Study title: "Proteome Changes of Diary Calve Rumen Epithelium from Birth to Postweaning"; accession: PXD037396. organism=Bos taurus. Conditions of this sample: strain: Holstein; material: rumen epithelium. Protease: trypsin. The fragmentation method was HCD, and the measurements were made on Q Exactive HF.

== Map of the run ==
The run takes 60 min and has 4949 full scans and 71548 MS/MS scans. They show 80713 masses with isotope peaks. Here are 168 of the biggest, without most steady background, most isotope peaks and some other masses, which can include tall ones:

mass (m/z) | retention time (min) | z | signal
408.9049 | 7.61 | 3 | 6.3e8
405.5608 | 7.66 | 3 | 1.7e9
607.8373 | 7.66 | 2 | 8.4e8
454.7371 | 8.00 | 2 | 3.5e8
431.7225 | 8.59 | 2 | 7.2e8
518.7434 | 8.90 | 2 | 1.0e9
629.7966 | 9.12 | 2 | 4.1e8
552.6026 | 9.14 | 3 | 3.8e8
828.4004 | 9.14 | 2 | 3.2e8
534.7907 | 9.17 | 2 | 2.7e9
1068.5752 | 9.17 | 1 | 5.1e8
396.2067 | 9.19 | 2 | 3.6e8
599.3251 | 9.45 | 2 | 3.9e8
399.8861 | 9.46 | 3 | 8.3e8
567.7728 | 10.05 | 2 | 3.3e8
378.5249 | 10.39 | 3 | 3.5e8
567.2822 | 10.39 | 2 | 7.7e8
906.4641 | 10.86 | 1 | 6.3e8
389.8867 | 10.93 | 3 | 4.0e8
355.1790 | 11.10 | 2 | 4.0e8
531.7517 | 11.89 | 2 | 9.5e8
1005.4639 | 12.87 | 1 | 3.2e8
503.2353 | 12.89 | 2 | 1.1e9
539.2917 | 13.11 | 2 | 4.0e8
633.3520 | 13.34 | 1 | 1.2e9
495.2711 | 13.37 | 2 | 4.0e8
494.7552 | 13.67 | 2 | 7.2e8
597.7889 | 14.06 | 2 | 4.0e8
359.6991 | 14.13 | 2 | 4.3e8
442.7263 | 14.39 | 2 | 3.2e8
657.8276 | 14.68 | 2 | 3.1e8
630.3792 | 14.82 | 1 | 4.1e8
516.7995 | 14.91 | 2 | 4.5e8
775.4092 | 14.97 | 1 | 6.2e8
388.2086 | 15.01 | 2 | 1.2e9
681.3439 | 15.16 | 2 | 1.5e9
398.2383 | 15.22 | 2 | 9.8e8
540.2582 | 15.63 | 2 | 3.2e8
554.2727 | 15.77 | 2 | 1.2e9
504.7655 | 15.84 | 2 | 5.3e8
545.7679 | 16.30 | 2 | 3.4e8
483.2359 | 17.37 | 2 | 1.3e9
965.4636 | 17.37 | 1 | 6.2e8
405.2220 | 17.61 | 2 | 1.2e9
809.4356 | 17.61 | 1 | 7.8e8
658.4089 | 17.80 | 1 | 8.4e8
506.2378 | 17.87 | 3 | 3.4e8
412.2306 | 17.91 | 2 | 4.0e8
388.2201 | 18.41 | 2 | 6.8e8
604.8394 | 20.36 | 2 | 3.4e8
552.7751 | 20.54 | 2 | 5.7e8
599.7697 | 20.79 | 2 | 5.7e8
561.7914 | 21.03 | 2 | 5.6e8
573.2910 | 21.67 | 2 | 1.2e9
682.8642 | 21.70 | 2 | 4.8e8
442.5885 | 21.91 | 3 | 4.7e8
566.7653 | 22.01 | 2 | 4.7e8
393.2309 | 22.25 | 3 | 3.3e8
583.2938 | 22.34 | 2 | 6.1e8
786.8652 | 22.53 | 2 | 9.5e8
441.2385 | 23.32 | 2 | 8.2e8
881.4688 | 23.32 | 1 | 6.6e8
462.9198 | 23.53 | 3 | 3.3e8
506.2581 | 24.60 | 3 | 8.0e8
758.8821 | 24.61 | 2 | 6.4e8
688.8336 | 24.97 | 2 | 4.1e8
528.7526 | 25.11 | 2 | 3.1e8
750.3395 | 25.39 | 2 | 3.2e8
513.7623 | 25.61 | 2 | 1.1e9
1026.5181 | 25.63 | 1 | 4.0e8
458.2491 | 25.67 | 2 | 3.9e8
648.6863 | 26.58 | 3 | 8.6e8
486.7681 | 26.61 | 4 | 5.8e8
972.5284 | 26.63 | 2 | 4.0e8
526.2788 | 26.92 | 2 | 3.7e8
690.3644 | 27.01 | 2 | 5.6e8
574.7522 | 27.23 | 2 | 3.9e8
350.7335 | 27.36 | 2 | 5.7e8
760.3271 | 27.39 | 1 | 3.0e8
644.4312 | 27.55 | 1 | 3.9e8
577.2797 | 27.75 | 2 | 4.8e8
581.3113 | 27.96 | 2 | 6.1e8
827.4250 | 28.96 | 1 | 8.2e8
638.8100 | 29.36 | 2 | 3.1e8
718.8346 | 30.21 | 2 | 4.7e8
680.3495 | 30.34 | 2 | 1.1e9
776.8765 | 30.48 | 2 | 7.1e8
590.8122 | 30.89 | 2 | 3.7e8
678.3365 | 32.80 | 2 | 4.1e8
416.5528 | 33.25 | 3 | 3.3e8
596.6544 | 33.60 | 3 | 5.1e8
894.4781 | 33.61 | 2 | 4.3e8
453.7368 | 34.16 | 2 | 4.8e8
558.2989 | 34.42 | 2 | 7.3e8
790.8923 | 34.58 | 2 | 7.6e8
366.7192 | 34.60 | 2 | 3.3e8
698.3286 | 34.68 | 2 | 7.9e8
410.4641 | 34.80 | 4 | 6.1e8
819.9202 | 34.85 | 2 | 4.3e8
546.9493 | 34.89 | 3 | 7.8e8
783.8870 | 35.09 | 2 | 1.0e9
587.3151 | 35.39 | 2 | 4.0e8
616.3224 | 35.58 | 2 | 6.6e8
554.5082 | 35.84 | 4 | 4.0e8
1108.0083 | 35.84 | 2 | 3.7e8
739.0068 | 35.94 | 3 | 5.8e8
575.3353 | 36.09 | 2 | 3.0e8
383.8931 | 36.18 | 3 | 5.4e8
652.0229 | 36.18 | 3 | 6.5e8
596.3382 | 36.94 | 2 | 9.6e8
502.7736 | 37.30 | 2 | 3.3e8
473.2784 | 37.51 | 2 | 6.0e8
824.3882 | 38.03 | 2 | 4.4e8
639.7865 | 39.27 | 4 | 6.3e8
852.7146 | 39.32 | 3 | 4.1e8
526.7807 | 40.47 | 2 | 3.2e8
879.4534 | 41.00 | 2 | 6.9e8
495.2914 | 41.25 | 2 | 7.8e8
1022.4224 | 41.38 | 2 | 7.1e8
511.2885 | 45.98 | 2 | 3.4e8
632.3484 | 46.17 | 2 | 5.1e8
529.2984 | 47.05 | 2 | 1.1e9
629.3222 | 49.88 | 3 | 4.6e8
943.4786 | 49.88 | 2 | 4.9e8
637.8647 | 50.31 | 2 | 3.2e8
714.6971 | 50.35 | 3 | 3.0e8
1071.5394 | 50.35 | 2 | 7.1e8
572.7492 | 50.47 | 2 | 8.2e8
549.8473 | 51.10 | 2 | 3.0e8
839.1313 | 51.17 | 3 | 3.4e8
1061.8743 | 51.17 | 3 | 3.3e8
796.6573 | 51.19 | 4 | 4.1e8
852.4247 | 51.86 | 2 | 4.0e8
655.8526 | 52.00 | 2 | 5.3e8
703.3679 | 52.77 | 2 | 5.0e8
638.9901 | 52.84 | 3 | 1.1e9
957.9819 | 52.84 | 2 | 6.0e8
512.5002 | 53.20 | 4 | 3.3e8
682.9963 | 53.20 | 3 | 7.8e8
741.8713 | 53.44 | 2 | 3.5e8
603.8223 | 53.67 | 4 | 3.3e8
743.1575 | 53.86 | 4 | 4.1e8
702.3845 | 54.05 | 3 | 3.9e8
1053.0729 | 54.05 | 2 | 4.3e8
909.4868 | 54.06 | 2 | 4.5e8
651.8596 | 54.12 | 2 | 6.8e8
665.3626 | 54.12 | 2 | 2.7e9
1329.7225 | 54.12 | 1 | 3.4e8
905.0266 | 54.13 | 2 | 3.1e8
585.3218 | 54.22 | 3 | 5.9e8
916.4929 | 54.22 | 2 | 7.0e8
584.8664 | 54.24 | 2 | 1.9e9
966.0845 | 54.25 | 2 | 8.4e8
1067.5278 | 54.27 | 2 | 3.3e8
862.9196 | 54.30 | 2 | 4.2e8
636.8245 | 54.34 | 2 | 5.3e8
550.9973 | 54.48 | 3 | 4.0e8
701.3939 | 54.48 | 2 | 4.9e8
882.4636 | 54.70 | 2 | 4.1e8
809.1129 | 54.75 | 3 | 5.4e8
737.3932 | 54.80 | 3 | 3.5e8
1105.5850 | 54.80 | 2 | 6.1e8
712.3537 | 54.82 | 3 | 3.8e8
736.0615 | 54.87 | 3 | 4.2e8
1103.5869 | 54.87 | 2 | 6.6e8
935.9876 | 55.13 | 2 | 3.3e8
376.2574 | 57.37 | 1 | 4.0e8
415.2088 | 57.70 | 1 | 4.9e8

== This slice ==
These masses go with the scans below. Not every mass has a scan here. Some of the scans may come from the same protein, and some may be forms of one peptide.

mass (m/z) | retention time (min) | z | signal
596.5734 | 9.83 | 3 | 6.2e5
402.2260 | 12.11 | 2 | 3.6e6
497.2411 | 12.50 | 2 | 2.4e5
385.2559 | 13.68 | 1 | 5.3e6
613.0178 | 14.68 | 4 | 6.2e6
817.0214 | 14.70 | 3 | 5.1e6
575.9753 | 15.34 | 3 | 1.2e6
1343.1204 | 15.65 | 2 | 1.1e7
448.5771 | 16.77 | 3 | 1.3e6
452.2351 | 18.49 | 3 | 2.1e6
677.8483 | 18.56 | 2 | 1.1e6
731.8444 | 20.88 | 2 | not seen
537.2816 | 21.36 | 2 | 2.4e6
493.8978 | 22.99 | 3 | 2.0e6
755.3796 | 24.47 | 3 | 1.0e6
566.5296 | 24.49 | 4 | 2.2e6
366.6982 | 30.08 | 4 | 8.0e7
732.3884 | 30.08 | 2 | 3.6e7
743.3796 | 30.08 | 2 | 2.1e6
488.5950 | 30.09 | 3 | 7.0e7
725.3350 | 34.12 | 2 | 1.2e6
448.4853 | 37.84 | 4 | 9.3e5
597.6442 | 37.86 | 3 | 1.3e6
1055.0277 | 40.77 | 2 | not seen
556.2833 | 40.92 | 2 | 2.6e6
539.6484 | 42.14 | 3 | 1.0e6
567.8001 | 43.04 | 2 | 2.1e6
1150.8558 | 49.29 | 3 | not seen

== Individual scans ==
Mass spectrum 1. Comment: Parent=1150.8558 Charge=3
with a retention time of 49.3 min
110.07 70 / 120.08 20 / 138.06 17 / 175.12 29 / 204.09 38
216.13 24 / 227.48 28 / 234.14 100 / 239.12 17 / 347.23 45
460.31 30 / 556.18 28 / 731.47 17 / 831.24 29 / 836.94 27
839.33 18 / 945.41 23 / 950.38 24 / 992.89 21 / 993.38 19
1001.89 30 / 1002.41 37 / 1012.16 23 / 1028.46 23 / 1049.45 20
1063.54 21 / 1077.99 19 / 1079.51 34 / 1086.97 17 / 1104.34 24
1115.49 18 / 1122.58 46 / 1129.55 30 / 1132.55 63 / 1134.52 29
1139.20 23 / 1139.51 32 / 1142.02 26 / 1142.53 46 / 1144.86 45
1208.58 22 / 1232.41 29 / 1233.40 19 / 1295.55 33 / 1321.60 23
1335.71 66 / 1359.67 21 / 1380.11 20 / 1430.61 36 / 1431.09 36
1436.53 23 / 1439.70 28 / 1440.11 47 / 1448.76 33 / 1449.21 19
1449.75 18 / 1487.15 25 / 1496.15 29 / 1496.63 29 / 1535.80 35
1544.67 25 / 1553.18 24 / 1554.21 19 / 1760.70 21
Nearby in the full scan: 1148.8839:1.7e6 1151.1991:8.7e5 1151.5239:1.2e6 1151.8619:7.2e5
Match: EC[Carbamidomethyl]EHC[Carbamidomethyl]DC[Carbamidomethyl]LQGFQLTHSLGGGTGSGMGTLLISK, probability 90%
From: Tubulin beta-6 chain (TUBB6, Q2HJ81)
Labelled peaks:
y2+	234.14
imm(H)	110.07
y15+	1335.71
prec-H2O+++	1144.86
y3+	347.23
b27-NH3++	1431.09
b27-H2O++	1430.61
y17+	1535.80
y16+	1448.76
b16++	1001.89
y4+	460.31
b28++	1496.15
b9+	1232.41
b6+	831.24
b4+	556.18
y28-NH3++	1439.70
y18++	836.94
b28-H2O++	1487.15
y2-H2O+	216.13
b8+	1104.34
b11+	1436.53
y27-NH3++	1359.67
b14-H2O+	1760.70
b16-H2O++	992.89
b17-H2O++	1049.45
imm(F)	120.08
b16-NH3++	993.38
b13++	839.33
y7+	731.47

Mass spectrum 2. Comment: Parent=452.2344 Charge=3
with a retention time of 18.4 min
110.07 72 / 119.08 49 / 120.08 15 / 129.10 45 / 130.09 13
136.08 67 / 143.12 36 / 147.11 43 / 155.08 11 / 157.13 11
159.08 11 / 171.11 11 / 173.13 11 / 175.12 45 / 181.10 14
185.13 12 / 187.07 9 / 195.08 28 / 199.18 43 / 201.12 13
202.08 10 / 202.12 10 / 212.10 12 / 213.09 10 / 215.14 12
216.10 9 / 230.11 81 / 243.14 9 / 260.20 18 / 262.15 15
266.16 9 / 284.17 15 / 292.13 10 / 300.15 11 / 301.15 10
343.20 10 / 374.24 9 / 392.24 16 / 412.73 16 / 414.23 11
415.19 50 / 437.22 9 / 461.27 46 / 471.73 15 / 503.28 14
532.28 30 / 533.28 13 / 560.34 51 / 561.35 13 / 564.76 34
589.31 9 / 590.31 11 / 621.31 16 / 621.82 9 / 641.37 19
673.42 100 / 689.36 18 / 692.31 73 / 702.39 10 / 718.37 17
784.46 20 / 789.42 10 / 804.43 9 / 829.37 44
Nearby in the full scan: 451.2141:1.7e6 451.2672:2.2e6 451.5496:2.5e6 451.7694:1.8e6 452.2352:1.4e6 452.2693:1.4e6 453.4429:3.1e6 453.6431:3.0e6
Match: LLGEIHC[Carbamidomethyl]GSNVR, probability 99%
From: protein-arginine deiminase (PADI1, A0AAA9S4I8)
Labelled peaks:
y6+	692.31
imm(H)	110.07
y7++	415.19
y1+	175.12
y7+	829.37
a2+	199.18
y10++	564.76
y5+	532.28
y11++	621.31
y8++	471.73
internal LGE	300.15
internal SNV	301.15
internal GEIH	437.22
Apparently also in the isolation window: TQLVSNLK, 2+, precursor 451.77. Ions: y1+ 147.11, b2+ 230.11, y2+ 260.20, b3+ 343.20, y3+ 374.24, y4+ 461.27, y5+ 560.34, y6+ 673.42

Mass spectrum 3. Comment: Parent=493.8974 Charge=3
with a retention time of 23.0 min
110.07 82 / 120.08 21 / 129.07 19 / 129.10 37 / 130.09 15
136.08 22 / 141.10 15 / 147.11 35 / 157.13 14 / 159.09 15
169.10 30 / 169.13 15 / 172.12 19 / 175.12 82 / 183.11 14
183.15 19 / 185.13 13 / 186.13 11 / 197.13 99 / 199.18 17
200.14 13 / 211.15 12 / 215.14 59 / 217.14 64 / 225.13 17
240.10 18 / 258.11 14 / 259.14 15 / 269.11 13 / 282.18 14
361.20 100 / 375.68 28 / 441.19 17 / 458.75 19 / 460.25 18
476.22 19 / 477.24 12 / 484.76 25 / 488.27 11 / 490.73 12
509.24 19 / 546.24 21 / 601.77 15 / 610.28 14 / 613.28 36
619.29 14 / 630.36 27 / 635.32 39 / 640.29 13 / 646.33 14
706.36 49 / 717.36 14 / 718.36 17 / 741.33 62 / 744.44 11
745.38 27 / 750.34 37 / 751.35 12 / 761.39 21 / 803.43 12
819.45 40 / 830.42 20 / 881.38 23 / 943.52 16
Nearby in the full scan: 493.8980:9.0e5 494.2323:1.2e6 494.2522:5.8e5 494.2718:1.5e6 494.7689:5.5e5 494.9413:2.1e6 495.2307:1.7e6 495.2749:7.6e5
Match: EIEQVMHHDWR, probability 99%
From: Small ribosomal subunit protein mS34 (MRPS34, P82929)
Labelled peaks:
y2+	361.20
imm(H)	110.07
y1+	175.12
a2+	215.14
y5+	750.34
y4+	613.28
y5++	375.68
y6+	881.38
y8-NH3++	546.24
y3+	476.22
y6++	441.19
b2-H2O+	225.13
imm(W)	159.09
y9++	619.29
y9-H2O++	610.28
y7++	490.73
Apparently also in the isolation window: APLAFQAGGR, 2+, precursor 494.27. Ions: b2+ 169.10, b3+ 282.18, y6+ 635.32, y7+ 706.36, y8+ 819.45

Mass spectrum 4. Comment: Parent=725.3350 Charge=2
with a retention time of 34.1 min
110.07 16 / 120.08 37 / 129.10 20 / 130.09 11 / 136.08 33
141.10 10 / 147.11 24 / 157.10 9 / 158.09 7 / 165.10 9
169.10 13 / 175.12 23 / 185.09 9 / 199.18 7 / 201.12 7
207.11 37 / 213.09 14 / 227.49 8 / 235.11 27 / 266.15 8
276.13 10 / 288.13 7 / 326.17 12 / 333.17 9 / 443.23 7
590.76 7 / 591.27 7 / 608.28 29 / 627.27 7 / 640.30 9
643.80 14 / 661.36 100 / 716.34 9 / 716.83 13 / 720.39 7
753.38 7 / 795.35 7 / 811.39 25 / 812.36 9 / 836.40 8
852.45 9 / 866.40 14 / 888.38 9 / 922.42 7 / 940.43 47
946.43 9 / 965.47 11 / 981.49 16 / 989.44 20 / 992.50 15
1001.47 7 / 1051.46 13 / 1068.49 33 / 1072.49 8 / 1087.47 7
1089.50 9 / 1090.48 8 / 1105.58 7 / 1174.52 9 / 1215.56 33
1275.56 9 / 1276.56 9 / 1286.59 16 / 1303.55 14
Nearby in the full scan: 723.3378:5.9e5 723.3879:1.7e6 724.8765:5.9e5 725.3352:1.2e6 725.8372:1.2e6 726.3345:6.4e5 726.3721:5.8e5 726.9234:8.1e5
Match: unidentified

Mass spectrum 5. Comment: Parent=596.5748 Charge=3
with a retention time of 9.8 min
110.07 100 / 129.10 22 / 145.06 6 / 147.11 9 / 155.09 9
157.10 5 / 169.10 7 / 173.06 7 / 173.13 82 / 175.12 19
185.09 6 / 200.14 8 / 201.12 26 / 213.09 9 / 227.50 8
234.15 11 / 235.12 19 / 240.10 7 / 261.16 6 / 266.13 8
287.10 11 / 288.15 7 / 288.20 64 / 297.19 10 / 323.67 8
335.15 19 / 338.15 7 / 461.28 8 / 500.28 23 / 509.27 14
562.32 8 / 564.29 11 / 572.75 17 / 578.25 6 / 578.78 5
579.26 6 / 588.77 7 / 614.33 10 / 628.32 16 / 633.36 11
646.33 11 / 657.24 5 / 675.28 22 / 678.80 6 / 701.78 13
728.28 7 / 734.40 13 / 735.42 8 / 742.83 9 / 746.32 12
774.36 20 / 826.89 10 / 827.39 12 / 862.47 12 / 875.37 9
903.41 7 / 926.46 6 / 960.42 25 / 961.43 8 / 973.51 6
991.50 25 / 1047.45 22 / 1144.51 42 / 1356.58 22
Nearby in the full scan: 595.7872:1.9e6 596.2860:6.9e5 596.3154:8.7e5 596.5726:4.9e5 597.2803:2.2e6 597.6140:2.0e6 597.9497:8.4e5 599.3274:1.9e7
Match: DGNVTC[Carbamidomethyl]EHEAPGADC[Carbamidomethyl]R, probability 99%
From: Fascin (FSCN1, Q3MHK9)
Labelled peaks:
imm(H)	110.07
y6+	675.28
y1+	175.12
y2+	335.15
y12++	701.78
y7+	746.32
b3+	287.10
y8+	875.37
b2+	173.06
y6++	338.15
a2+	145.06
Apparently also in the isolation window: TVEQTATTVNK, 2+, precursor 596.31. Ions: y1+ 147.11, b2+ 201.12, y2+ 261.16, y5+ 562.32, y6+ 633.36, y7+ 734.40, y8+ 862.47, y9+ 991.50

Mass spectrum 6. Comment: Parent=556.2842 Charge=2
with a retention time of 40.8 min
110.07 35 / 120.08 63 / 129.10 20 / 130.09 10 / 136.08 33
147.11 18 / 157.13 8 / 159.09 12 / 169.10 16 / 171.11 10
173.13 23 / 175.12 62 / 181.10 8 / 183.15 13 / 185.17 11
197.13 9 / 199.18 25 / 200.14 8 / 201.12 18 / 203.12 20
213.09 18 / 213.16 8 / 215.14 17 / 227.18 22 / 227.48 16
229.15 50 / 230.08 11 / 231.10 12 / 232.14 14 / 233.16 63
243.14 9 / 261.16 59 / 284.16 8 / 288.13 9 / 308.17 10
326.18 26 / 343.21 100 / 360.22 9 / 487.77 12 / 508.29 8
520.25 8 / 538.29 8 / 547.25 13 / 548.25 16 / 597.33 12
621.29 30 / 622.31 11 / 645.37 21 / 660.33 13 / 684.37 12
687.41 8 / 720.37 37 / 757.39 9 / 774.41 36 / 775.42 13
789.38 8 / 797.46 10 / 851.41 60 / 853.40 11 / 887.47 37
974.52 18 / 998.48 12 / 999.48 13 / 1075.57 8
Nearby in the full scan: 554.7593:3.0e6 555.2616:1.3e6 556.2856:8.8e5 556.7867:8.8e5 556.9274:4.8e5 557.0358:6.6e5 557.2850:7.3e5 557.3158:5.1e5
Match: IFMVYDPAR, probability 99%
From: protein-arginine deiminase (PADI1, A0AAA9S4I8)
Labelled peaks:
y3+	343.21
a2+	233.16
imm(F)	120.08
y1+	175.12
y7+	851.41
b2+	261.16
y6+	720.37
imm(Y)	136.08
y8+ iso1	999.48
y8+	998.48

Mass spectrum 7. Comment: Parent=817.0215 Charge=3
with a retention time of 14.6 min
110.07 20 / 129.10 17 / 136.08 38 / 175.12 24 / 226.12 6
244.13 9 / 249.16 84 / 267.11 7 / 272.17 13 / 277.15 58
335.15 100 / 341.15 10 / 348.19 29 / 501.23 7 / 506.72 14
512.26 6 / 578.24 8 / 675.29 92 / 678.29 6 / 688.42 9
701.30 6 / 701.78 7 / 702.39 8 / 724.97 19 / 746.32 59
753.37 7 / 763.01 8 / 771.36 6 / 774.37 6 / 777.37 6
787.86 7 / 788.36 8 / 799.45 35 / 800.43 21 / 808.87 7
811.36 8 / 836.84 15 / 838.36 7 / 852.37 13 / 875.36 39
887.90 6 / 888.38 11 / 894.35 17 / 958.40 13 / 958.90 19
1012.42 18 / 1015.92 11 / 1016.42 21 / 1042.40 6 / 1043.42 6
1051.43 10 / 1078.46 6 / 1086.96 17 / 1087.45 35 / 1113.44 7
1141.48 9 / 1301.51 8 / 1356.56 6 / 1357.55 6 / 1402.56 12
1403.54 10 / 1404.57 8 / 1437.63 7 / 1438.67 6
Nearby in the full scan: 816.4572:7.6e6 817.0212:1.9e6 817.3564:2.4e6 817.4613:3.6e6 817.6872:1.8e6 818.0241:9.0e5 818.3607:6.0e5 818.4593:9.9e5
Relative to scan 5, the neutral mass is about 661.34 Da heavier. Shared peaks include scan 5's y1+, y2+, y6+, y7+, y8+ and y12++.
Match: YLAADKDGNVTC[Carbamidomethyl]EHEAPGADC[Carbamidomethyl]R, probability 99%
From: Fascin (FSCN1, Q3MHK9)
Labelled peaks:
y2+	335.15
y6+	675.29
a2+	249.16
y7+	746.32
b2+	277.15
y8+	875.36
imm(Y)	136.08
b3+	348.19
y1+	175.12
y18++ iso1	1016.42
imm(H)	110.07
y17++ iso1	958.90
y20+++	724.97
y9+	1012.42
y20++	1086.96
y16++	894.35
y15++	836.84
y9++	506.72
b15++	852.37
y17++	958.40
y12+	1402.56
y18++	1015.92
internal PGAD	341.15
y19++	1051.43
y10+	1141.48
y11+	1301.51
b14++ iso1	788.36
y5+	578.24
y12++	701.78
internal EH	267.11
b13+	1437.63
b14++	787.86
b16++	887.90
b7+	777.37

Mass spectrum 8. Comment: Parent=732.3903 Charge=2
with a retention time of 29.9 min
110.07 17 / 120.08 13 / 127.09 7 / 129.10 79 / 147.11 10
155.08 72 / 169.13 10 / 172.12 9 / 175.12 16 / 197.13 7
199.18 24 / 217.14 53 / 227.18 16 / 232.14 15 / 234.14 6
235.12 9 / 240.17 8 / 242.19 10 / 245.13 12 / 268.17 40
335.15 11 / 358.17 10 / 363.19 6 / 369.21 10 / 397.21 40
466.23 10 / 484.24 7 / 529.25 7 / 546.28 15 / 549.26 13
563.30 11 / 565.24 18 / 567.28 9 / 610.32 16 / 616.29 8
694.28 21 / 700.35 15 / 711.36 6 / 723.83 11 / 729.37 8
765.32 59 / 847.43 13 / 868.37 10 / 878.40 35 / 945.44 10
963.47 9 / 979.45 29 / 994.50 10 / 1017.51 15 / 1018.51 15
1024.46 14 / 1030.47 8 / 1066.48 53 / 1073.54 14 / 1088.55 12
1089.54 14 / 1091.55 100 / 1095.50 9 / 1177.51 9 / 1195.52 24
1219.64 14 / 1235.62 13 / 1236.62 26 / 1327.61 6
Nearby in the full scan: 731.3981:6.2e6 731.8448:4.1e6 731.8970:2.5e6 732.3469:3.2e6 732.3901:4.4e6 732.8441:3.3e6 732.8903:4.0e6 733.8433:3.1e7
Match: MIKPFFHSLSEK, probability 99%
From: Thioredoxin (TXN, O97680)
Labelled peaks:
y9+	1091.55
y1-H2O+	129.10
a2+	217.14
imm(H)	110.07
y10++	610.32
y9++	546.28
y6+	700.35
y10+	1219.64
y9-H2O+	1073.54
imm(F)	120.08
y7+	847.43
b2+	245.13
y5+	563.30
y8+	994.50
y1+	147.11
internal PFFHS	616.29
internal PFFHSL	729.37
internal PFFH	529.25
y3+	363.19

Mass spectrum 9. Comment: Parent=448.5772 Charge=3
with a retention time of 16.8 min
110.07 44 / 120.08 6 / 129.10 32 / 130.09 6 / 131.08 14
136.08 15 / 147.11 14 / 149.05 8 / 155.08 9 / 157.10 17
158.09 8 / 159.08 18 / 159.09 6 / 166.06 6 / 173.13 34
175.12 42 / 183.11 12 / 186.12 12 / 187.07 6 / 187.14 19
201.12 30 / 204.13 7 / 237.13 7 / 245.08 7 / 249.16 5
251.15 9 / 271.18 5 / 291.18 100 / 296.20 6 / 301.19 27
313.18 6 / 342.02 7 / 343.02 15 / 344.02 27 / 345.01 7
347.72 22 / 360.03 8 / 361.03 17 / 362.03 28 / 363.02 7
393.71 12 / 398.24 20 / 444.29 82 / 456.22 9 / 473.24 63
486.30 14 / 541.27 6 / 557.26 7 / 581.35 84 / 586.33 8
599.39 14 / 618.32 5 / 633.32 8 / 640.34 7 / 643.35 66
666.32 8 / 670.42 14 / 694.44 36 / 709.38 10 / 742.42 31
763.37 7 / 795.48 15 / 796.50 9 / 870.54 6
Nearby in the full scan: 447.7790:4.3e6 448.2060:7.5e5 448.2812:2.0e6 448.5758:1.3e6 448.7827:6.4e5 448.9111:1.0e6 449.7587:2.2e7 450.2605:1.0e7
Match: ASADESLALGKPGK, probability 90%
From: Fibroblast growth factor-binding protein 1 (FGFBP1, Q9MZ06)
Labelled peaks:
y1-H2O+	129.10
y3+	301.19
b2+	159.08
y7+	670.42
a2+	131.08
y1+	147.11
y5+	486.30
y6+	599.39
y2-H2O+	186.12
y2+	204.13
y1-NH3+	130.09
y9+	870.54
Apparently also in the isolation window: VTIHGVIR, 2+, precursor 447.78. Ions: y1+ 175.12, b2+ 201.12, y4+ 444.29, y5+ 581.35, y6+ 694.44, y7+ 795.48

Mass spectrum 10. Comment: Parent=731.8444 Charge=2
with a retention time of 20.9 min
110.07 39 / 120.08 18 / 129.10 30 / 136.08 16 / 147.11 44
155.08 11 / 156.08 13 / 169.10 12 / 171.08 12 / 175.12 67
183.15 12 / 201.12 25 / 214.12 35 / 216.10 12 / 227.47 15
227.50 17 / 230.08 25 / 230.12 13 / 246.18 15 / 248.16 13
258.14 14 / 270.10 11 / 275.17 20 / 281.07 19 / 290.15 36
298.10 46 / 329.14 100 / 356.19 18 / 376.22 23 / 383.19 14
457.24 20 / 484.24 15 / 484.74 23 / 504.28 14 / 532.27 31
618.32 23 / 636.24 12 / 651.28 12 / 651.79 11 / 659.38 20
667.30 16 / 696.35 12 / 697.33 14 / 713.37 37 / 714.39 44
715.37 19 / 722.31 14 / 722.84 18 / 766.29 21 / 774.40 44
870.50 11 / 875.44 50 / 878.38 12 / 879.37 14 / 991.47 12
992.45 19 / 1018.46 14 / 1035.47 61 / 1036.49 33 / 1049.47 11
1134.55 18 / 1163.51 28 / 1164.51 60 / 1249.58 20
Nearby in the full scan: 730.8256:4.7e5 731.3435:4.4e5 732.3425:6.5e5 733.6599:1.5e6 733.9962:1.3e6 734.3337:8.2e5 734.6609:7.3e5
Match: VNDVC[Carbamidomethyl]TN[Deamidated]GQDLVK, probability 99%
From: Spectrin alpha chain, non-erythrocytic 1 (SPTAN1, A0A3Q1N827)
Labelled peaks:
b3+	329.14
y9+	1035.47
y8+	875.44
y1+	147.11
y7+	774.40
b2+	214.12
y1-H2O+	129.10
y6+	659.38
y11+	1249.58
prec-H2O++	722.84
y10+	1134.55
y2+	246.18
y9-NH3+	1018.46

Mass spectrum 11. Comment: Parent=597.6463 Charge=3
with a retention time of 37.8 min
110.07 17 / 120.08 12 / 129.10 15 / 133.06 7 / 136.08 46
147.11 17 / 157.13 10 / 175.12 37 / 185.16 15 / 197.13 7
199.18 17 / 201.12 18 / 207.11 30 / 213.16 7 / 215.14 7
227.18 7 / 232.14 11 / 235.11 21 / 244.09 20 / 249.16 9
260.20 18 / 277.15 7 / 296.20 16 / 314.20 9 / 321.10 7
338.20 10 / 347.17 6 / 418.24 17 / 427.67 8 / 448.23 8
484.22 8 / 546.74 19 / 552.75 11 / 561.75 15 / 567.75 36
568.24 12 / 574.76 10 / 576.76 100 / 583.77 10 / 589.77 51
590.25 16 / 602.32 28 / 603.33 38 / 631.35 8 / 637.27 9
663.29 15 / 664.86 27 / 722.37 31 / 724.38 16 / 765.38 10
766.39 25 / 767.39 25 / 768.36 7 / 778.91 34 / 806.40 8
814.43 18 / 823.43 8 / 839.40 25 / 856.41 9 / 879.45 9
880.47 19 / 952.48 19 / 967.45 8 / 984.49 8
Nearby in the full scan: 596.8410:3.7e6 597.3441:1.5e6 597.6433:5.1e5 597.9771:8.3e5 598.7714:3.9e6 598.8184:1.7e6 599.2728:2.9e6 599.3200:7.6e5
Match: YALDYETLIRPHSGR, probability 90%
From: Small ribosomal subunit protein mS34 (MRPS34, P82929)
Labelled peaks:
imm(Y)	136.08
y1+	175.12
y13++	778.91
y12++	722.37
a2+	207.11
y11++	664.86
b2+	235.11
y14++	814.43
imm(H)	110.07
y2+	232.14

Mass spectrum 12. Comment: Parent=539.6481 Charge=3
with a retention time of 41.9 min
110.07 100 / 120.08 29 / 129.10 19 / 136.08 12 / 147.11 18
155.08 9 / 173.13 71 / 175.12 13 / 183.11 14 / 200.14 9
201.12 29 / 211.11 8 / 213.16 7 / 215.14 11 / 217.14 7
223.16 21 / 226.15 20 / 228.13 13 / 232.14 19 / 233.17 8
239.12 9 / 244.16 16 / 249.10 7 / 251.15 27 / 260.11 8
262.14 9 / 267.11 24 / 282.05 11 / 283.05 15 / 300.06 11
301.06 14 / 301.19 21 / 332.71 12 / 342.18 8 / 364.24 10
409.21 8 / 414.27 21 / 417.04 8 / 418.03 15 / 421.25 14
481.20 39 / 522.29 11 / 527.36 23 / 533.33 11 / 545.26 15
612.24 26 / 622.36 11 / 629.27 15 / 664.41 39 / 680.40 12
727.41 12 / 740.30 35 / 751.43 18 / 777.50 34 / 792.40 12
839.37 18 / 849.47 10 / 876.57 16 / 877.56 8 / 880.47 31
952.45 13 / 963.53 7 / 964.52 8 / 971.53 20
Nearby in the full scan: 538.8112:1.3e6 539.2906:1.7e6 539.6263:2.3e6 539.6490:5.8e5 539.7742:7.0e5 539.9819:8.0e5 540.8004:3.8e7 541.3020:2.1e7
Match: HLGIPKPFGPLIN[Deamidated]GR, probability 60%
From: protein-arginine deiminase (PADI1, A0AAA9S4I8), if the peptide is right
Labelled peaks:
imm(H)	110.07
imm(F)	120.08
b2+	251.15
a2+	223.16
y9+	971.53
y2+	232.14
b4+	421.25
y1+	175.12
y7+	727.41

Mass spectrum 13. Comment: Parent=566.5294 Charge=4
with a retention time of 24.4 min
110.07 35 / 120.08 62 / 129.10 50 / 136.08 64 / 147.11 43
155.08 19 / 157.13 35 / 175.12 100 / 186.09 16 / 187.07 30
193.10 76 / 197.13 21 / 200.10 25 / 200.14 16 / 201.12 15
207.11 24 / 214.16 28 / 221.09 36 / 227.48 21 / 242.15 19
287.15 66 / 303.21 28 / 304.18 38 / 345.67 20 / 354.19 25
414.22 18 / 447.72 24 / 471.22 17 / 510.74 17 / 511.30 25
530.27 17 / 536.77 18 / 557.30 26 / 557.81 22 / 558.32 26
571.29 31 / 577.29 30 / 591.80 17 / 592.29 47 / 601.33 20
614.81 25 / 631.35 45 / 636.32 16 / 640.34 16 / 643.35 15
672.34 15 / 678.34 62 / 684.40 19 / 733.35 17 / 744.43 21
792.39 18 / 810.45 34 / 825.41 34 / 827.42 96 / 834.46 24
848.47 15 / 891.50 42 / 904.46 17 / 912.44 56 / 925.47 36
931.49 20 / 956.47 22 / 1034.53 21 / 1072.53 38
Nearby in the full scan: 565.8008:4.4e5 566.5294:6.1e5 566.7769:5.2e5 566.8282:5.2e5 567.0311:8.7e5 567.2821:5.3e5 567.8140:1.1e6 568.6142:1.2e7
Match: KKEEGYGEAAQFDGLEHQVK, probability 90%
From: protein-arginine deiminase (PADI1, A0AAA9S4I8)
Labelled peaks:
imm(Y)	136.08
imm(F)	120.08
b2++	129.10
y10-NH3++	592.29
y1+	147.11
y9+	1072.53
y8+	925.47
imm(H)	110.07
y7+	810.45
y4+	511.30
b7+	792.39
y9++	536.77
y10-H2O++	591.80
y11++	636.32
y5+	640.34

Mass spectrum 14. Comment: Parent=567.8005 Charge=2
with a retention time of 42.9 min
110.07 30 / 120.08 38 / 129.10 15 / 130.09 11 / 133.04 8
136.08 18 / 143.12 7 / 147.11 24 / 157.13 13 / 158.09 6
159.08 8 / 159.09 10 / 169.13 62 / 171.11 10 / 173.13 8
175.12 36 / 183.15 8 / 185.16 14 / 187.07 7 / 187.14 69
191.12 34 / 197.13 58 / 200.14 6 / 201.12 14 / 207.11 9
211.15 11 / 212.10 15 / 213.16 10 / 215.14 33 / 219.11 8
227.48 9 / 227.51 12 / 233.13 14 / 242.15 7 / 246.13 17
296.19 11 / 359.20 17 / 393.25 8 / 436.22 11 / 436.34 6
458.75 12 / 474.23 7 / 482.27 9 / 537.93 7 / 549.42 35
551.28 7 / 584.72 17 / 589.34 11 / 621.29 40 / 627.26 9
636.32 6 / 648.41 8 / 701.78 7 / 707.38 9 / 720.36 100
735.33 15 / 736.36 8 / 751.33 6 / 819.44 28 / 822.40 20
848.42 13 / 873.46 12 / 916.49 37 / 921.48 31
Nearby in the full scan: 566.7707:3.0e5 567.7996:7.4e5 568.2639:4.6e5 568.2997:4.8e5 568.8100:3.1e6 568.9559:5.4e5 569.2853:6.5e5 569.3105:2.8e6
Match: AFPVVFDSPR, probability 99%
From: protein-arginine deiminase (PADI1, A0AAA9S4I8)
Labelled peaks:
y6+	720.36
y5+	621.29
imm(F)	120.08
y8+	916.49
y1+	175.12
a2+	191.12
y7+	819.44
y3+	359.20
y8++	458.75
internal PVV	296.19
b2+	219.11
y4+	474.23
y1-NH3+	158.09

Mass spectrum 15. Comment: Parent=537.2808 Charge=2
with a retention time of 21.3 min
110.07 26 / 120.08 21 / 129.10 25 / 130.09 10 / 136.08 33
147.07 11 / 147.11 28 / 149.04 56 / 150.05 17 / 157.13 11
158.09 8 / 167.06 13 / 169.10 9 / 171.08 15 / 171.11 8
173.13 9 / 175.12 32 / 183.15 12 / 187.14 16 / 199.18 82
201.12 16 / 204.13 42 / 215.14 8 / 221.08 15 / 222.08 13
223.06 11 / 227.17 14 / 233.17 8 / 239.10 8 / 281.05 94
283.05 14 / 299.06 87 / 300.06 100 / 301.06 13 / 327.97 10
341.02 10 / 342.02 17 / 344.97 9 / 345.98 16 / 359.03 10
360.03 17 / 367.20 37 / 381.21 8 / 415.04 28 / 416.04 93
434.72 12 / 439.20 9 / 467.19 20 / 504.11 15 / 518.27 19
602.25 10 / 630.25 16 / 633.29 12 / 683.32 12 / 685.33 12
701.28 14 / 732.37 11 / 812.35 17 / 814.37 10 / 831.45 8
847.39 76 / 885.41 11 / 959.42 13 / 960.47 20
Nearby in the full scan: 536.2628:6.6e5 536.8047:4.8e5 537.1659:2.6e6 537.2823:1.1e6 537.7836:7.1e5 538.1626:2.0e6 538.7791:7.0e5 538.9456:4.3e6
Match: LIDVDHYAK, probability 99%
From: Spectrin alpha chain, non-erythrocytic 1 (SPTAN1, A0A3Q1N827)
Labelled peaks:
a2+	199.18
y7+	847.39
imm(Y)	136.08
y1+	147.11
imm(H)	110.07
y1-H2O+	129.10
internal DVDH	467.19
y8+	960.47
y4+	518.27
y2-NH3+	201.12
b2+	227.17
y5+	633.29
y6+	732.37
y1-NH3+	130.09
y3+	381.21

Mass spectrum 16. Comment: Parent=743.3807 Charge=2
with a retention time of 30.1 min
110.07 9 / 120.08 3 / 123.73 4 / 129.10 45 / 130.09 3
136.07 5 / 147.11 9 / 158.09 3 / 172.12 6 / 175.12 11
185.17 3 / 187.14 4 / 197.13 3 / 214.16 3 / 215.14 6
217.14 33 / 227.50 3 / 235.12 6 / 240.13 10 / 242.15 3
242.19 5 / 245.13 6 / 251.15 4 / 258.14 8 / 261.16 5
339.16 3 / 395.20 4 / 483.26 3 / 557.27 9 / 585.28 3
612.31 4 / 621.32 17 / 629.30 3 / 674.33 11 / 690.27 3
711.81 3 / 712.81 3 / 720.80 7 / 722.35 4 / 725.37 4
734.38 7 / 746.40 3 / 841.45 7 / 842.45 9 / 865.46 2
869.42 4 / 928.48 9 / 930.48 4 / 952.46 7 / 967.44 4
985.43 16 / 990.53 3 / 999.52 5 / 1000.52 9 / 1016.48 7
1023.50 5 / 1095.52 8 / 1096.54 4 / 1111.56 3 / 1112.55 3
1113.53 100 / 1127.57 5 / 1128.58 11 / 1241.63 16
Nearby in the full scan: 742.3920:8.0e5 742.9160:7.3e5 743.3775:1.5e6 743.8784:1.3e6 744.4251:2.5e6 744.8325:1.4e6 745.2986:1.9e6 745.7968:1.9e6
Compared with scan 8, this peptide measures about 21.98 Da heavier. Shared peaks include that scan's b2+ and y1+. Moved by the same mass: that scan's y5+ to 585.28, y6+ to 722.35, y7+ to 869.42, y8+ to 1016.48, y9+ to 1113.53.
Match: MIKPFFHSLSEK and a sodium ion in place of a proton (+21.982 Da), position not fixed by the fragments, probability 90%
From: Thioredoxin (TXN, O97680)
Labelled peaks:
y9+	1113.53
y1-H2O+	129.10
a2+	217.14
y10++	621.32
y10+	1241.63
y9++	557.27
y1+	147.11
imm(H)	110.07
y9-H2O+	1095.52
prec-H2O++	734.38
y8+	1016.48
b2+	245.13
y7+	869.42
y10-H2O++	612.31
y6+	722.35
imm(F)	120.08
y5+	585.28
y1-NH3+	130.09
b6-H2O+	746.40

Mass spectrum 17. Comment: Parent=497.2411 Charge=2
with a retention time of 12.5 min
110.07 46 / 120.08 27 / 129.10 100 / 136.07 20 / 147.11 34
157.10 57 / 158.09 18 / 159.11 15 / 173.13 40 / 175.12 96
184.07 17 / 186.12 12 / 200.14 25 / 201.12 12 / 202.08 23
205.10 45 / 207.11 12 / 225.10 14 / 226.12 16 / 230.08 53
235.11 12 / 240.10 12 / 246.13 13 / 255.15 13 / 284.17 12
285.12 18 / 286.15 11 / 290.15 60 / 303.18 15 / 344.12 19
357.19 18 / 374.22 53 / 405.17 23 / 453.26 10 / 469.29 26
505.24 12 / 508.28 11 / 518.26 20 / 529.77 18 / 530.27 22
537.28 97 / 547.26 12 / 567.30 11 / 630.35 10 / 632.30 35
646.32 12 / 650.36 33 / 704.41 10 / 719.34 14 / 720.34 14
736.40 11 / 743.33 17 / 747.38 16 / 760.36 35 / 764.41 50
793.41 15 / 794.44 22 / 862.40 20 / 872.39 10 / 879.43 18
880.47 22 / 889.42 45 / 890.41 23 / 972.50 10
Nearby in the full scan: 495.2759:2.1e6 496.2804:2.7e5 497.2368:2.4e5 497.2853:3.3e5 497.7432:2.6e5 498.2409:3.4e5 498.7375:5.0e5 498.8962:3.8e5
Match: NDNLYAQR, probability 99%
From: protein-arginine deiminase (PADI1, A0AAA9S4I8)
Labelled peaks:
y4+	537.28
y1+	175.12
y3+	374.22
b2+	230.08
y6+	764.41
y5+	650.36
a2+	202.08
imm(Y)	136.07
y7-NH3+	862.40
b3+	344.12
y1-NH3+	158.09
y7+	879.43
y3-NH3+	357.19
y6-NH3+	747.38
y2+	303.18
y2-NH3+	286.15

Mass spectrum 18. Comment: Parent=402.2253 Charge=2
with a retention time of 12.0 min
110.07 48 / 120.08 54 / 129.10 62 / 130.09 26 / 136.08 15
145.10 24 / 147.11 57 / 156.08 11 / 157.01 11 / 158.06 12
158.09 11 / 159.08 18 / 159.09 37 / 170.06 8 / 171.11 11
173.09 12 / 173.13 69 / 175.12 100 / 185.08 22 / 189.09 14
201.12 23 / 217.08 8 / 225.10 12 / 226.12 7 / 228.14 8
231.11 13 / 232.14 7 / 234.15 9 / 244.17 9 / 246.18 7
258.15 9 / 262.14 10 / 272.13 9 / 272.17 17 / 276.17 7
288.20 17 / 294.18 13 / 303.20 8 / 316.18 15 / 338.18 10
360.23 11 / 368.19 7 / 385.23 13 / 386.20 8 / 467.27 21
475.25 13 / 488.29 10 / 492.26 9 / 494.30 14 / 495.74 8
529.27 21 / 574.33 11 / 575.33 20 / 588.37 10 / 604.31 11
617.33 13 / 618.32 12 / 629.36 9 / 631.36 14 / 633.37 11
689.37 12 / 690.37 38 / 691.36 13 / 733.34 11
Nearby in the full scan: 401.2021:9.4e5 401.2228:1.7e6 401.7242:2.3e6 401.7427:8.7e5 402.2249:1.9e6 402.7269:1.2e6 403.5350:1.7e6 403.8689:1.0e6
Match: TAHSLFK, probability 95%
From: Exportin-2 (CSE1L, A5D785)
Labelled peaks:
y1-H2O+	129.10
y1+	147.11
imm(F)	120.08
imm(H)	110.07
y1-NH3+	130.09
a2+	145.10
y5++	316.18
y4+	494.30
y5+	631.36
y2+	294.18
b2+	173.09
internal HSL	338.18
b5-H2O+	492.26
y2-H2O+	276.17

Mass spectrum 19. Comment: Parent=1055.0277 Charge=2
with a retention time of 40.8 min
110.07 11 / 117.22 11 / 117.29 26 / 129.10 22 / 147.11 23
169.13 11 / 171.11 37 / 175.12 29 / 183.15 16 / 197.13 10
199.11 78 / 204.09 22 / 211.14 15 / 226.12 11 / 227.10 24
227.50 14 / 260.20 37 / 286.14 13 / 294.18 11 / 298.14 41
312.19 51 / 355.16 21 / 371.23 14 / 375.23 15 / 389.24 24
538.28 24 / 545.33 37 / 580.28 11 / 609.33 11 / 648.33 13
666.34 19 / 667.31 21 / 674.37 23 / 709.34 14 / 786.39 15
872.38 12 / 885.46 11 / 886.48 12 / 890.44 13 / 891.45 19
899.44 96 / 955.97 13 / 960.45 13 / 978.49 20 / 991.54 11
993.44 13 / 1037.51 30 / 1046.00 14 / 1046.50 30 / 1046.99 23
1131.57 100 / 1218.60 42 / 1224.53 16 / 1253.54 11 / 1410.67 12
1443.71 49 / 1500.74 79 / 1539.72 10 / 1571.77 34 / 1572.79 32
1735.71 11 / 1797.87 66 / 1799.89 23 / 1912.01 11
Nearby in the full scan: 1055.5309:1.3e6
Match: TPLPEAGPQSPC[Carbamidomethyl]SLEGVEIK, probability 99%
From: Complement factor B (CFB, P81187)
Labelled peaks:
y10+	1131.57
y17++	899.44
y14+	1500.74
b2+	199.11
y17+	1797.87
b3+	312.19
y13+	1443.71
y11+	1218.60
internal PEA	298.14
a2+	171.11
y2+	260.20
y5+	545.33
y15+	1571.77
prec-NH3++	1046.50
y3+	389.24
internal PE	227.10
b5+	538.28
y6+	674.37
y1+	147.11
y1-H2O+	129.10
internal PEAG	355.16
b10+	978.49
b9+	891.45
b7+	666.34
internal PL-CO	183.15
internal PL	211.14
y15++	786.39
y3-H2O+	371.23
internal EGV	286.14
b7-H2O+	648.33
y18++	955.97
y17-H2O++	890.44
b3-H2O+	294.18
b6+	609.33
internal PEAGPQ	580.28
internal PQ	226.12

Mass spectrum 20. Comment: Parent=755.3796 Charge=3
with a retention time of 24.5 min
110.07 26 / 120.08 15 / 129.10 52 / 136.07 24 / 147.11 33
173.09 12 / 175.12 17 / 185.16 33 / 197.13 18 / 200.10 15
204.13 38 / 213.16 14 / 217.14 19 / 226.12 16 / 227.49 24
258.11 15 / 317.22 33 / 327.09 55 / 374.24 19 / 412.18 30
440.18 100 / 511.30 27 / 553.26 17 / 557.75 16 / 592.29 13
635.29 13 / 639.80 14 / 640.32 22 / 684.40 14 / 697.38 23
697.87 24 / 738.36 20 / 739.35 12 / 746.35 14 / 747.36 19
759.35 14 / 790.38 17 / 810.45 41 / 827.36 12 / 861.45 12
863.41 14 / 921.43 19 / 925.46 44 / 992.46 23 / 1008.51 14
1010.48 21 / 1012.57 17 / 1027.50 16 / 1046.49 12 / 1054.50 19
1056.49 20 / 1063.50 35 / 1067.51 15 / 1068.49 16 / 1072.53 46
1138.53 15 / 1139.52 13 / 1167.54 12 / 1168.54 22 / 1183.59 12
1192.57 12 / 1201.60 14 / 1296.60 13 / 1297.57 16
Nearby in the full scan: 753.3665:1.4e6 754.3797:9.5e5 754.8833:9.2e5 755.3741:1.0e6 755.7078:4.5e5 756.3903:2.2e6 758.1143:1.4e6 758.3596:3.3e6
Match: KKEEGYGEAAQFDGLEHQVK as its M+1 isotope, probability 85%
From: protein-arginine deiminase (PADI1, A0AAA9S4I8)
Labelled peaks:
b2++	129.10
y9+	1072.53
y8+	925.46
y7+	810.45
b10+	1063.50
y1+	147.11
y4+	511.30
imm(H)	110.07
imm(Y)	136.07
b9+	992.46
y3+	374.24
b8+	921.43
imm(F)	120.08
internal GEA	258.11
y10-NH3++	592.29
y10-NH3+	1183.59
b10-NH3+	1046.49

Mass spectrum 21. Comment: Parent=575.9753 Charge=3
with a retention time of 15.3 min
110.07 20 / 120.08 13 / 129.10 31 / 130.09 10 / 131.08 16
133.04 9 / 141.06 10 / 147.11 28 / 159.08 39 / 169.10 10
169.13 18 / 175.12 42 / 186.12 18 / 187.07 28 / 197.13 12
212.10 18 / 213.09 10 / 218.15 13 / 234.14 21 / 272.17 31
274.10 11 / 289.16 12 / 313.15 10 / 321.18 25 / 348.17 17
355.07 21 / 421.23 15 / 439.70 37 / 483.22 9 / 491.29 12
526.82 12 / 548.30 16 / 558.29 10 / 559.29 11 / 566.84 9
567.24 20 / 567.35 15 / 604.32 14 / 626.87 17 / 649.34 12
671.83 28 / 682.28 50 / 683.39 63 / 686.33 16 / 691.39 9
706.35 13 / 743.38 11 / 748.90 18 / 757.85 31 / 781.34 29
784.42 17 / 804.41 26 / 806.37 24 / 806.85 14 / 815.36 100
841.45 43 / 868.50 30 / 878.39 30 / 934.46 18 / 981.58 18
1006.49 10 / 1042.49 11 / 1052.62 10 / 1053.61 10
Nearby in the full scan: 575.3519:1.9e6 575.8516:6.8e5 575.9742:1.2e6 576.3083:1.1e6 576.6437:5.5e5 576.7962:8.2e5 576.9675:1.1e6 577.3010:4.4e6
Compared with scan 9, this peptide measures about 382.19 Da heavier. Shared peaks include scan 9's b2+. Moved by the same mass: that scan's y3+ to 683.39 (y6+ here), y5+ to 868.50 (y8+ here), y6+ to 981.58 (y9+ here), y7+ to 1052.62 (y10+ here).
Match: ASADESLALGKPGKEPR, probability 99%
From: Fibroblast growth factor-binding protein 1 (FGFBP1, Q9MZ06)
Labelled peaks:
y6+	683.39
y1+	175.12
b2+	159.08
y2+	272.17
y8+	868.50
y14++	748.90
b3-H2O+	212.10
y9+	981.58
y15++	784.42
y12++	626.87
a2+	131.08
y10++	526.82
y9++	491.29
b2-H2O+	141.06
y10+	1052.62
y13++	691.39
Apparently also in the isolation window: GESPVDYDGGR, 2+, precursor 576.25. Ions: b2+ 187.07, b3+ 274.10, y3+ 289.16, y6+ 682.28, y7+ 781.34

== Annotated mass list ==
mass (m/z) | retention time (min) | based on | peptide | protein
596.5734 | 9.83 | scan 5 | DGNVTC[Carbamidomethyl]EHEAPGADC[Carbamidomethyl]R | FSCN1
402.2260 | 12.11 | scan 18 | TAHSLFK | CSE1L
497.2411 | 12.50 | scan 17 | NDNLYAQR | PADI1
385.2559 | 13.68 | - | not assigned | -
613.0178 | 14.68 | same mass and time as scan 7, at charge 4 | YLAADKDGNVTC[Carbamidomethyl]EHEAPGADC[Carbamidomethyl]R | FSCN1
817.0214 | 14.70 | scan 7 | YLAADKDGNVTC[Carbamidomethyl]EHEAPGADC[Carbamidomethyl]R | FSCN1
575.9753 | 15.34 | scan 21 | ASADESLALGKPGKEPR | FGFBP1
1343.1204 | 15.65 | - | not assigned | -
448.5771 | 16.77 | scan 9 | ASADESLALGKPGK | FGFBP1
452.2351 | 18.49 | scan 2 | LLGEIHC[Carbamidomethyl]GSNVR | PADI1
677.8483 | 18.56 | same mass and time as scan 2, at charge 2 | LLGEIHC[Carbamidomethyl]GSNVR | PADI1
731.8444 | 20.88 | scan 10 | VNDVC[Carbamidomethyl]TN[Deamidated]GQDLVK | SPTAN1
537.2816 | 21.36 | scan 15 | LIDVDHYAK | SPTAN1
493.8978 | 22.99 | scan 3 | EIEQVMHHDWR | MRPS34
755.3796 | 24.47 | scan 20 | KKEEGYGEAAQFDGLEHQVK as its M+1 isotope | PADI1
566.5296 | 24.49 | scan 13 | KKEEGYGEAAQFDGLEHQVK | PADI1
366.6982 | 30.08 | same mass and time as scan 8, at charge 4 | MIKPFFHSLSEK | TXN
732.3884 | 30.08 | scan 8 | MIKPFFHSLSEK | TXN
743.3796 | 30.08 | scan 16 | MIKPFFHSLSEK plus a sodium ion in place of a proton (+21.982 Da), site not determined | TXN
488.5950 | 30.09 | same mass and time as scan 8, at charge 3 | MIKPFFHSLSEK | TXN
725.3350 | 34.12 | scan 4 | not assigned | -
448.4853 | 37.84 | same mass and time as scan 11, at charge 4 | YALDYETLIRPHSGR | MRPS34
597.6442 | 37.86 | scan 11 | YALDYETLIRPHSGR | MRPS34
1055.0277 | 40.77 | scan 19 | TPLPEAGPQSPC[Carbamidomethyl]SLEGVEIK | CFB
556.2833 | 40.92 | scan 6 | IFMVYDPAR | PADI1
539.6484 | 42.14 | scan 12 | HLGIPKPFGPLIN[Deamidated]GR (uncertain) | PADI1, if the peptide is right
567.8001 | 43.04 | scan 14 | AFPVVFDSPR | PADI1
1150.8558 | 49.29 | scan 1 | EC[Carbamidomethyl]EHC[Carbamidomethyl]DC[Carbamidomethyl]LQGFQLTHSLGGGTGSGMGTLLISK | TUBB6

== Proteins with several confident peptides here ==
- Scans 2, 6, 13, 14, 17 and 20: 5 peptides of protein-arginine deiminase (PADI1, A0AAA9S4I8). These scans cover residues 93-101, 408-417, 548-567, 581-588 and 682-693 of its 706 residues. Scan 12 may belong here too.
- Scans 3 and 11: 2 peptides of Small ribosomal subunit protein mS34 (MRPS34, P82929). These scans cover residues 34-48 and 130-140 of its 218 residues.
- Scans 5 and 7: 2 peptides of Fascin (FSCN1, Q3MHK9). These scans cover residues 69-90 of its 493 residues.
- Scans 9 and 21: 2 peptides of Fibroblast growth factor-binding protein 1 (FGFBP1, Q9MZ06). These scans cover residues 35-51 of its 234 residues.
- Scans 10 and 15: 2 peptides of Spectrin alpha chain, non-erythrocytic 1 (SPTAN1, A0A3Q1N827). These scans cover residues 638-646 and 1931-1943 of its 2498 residues.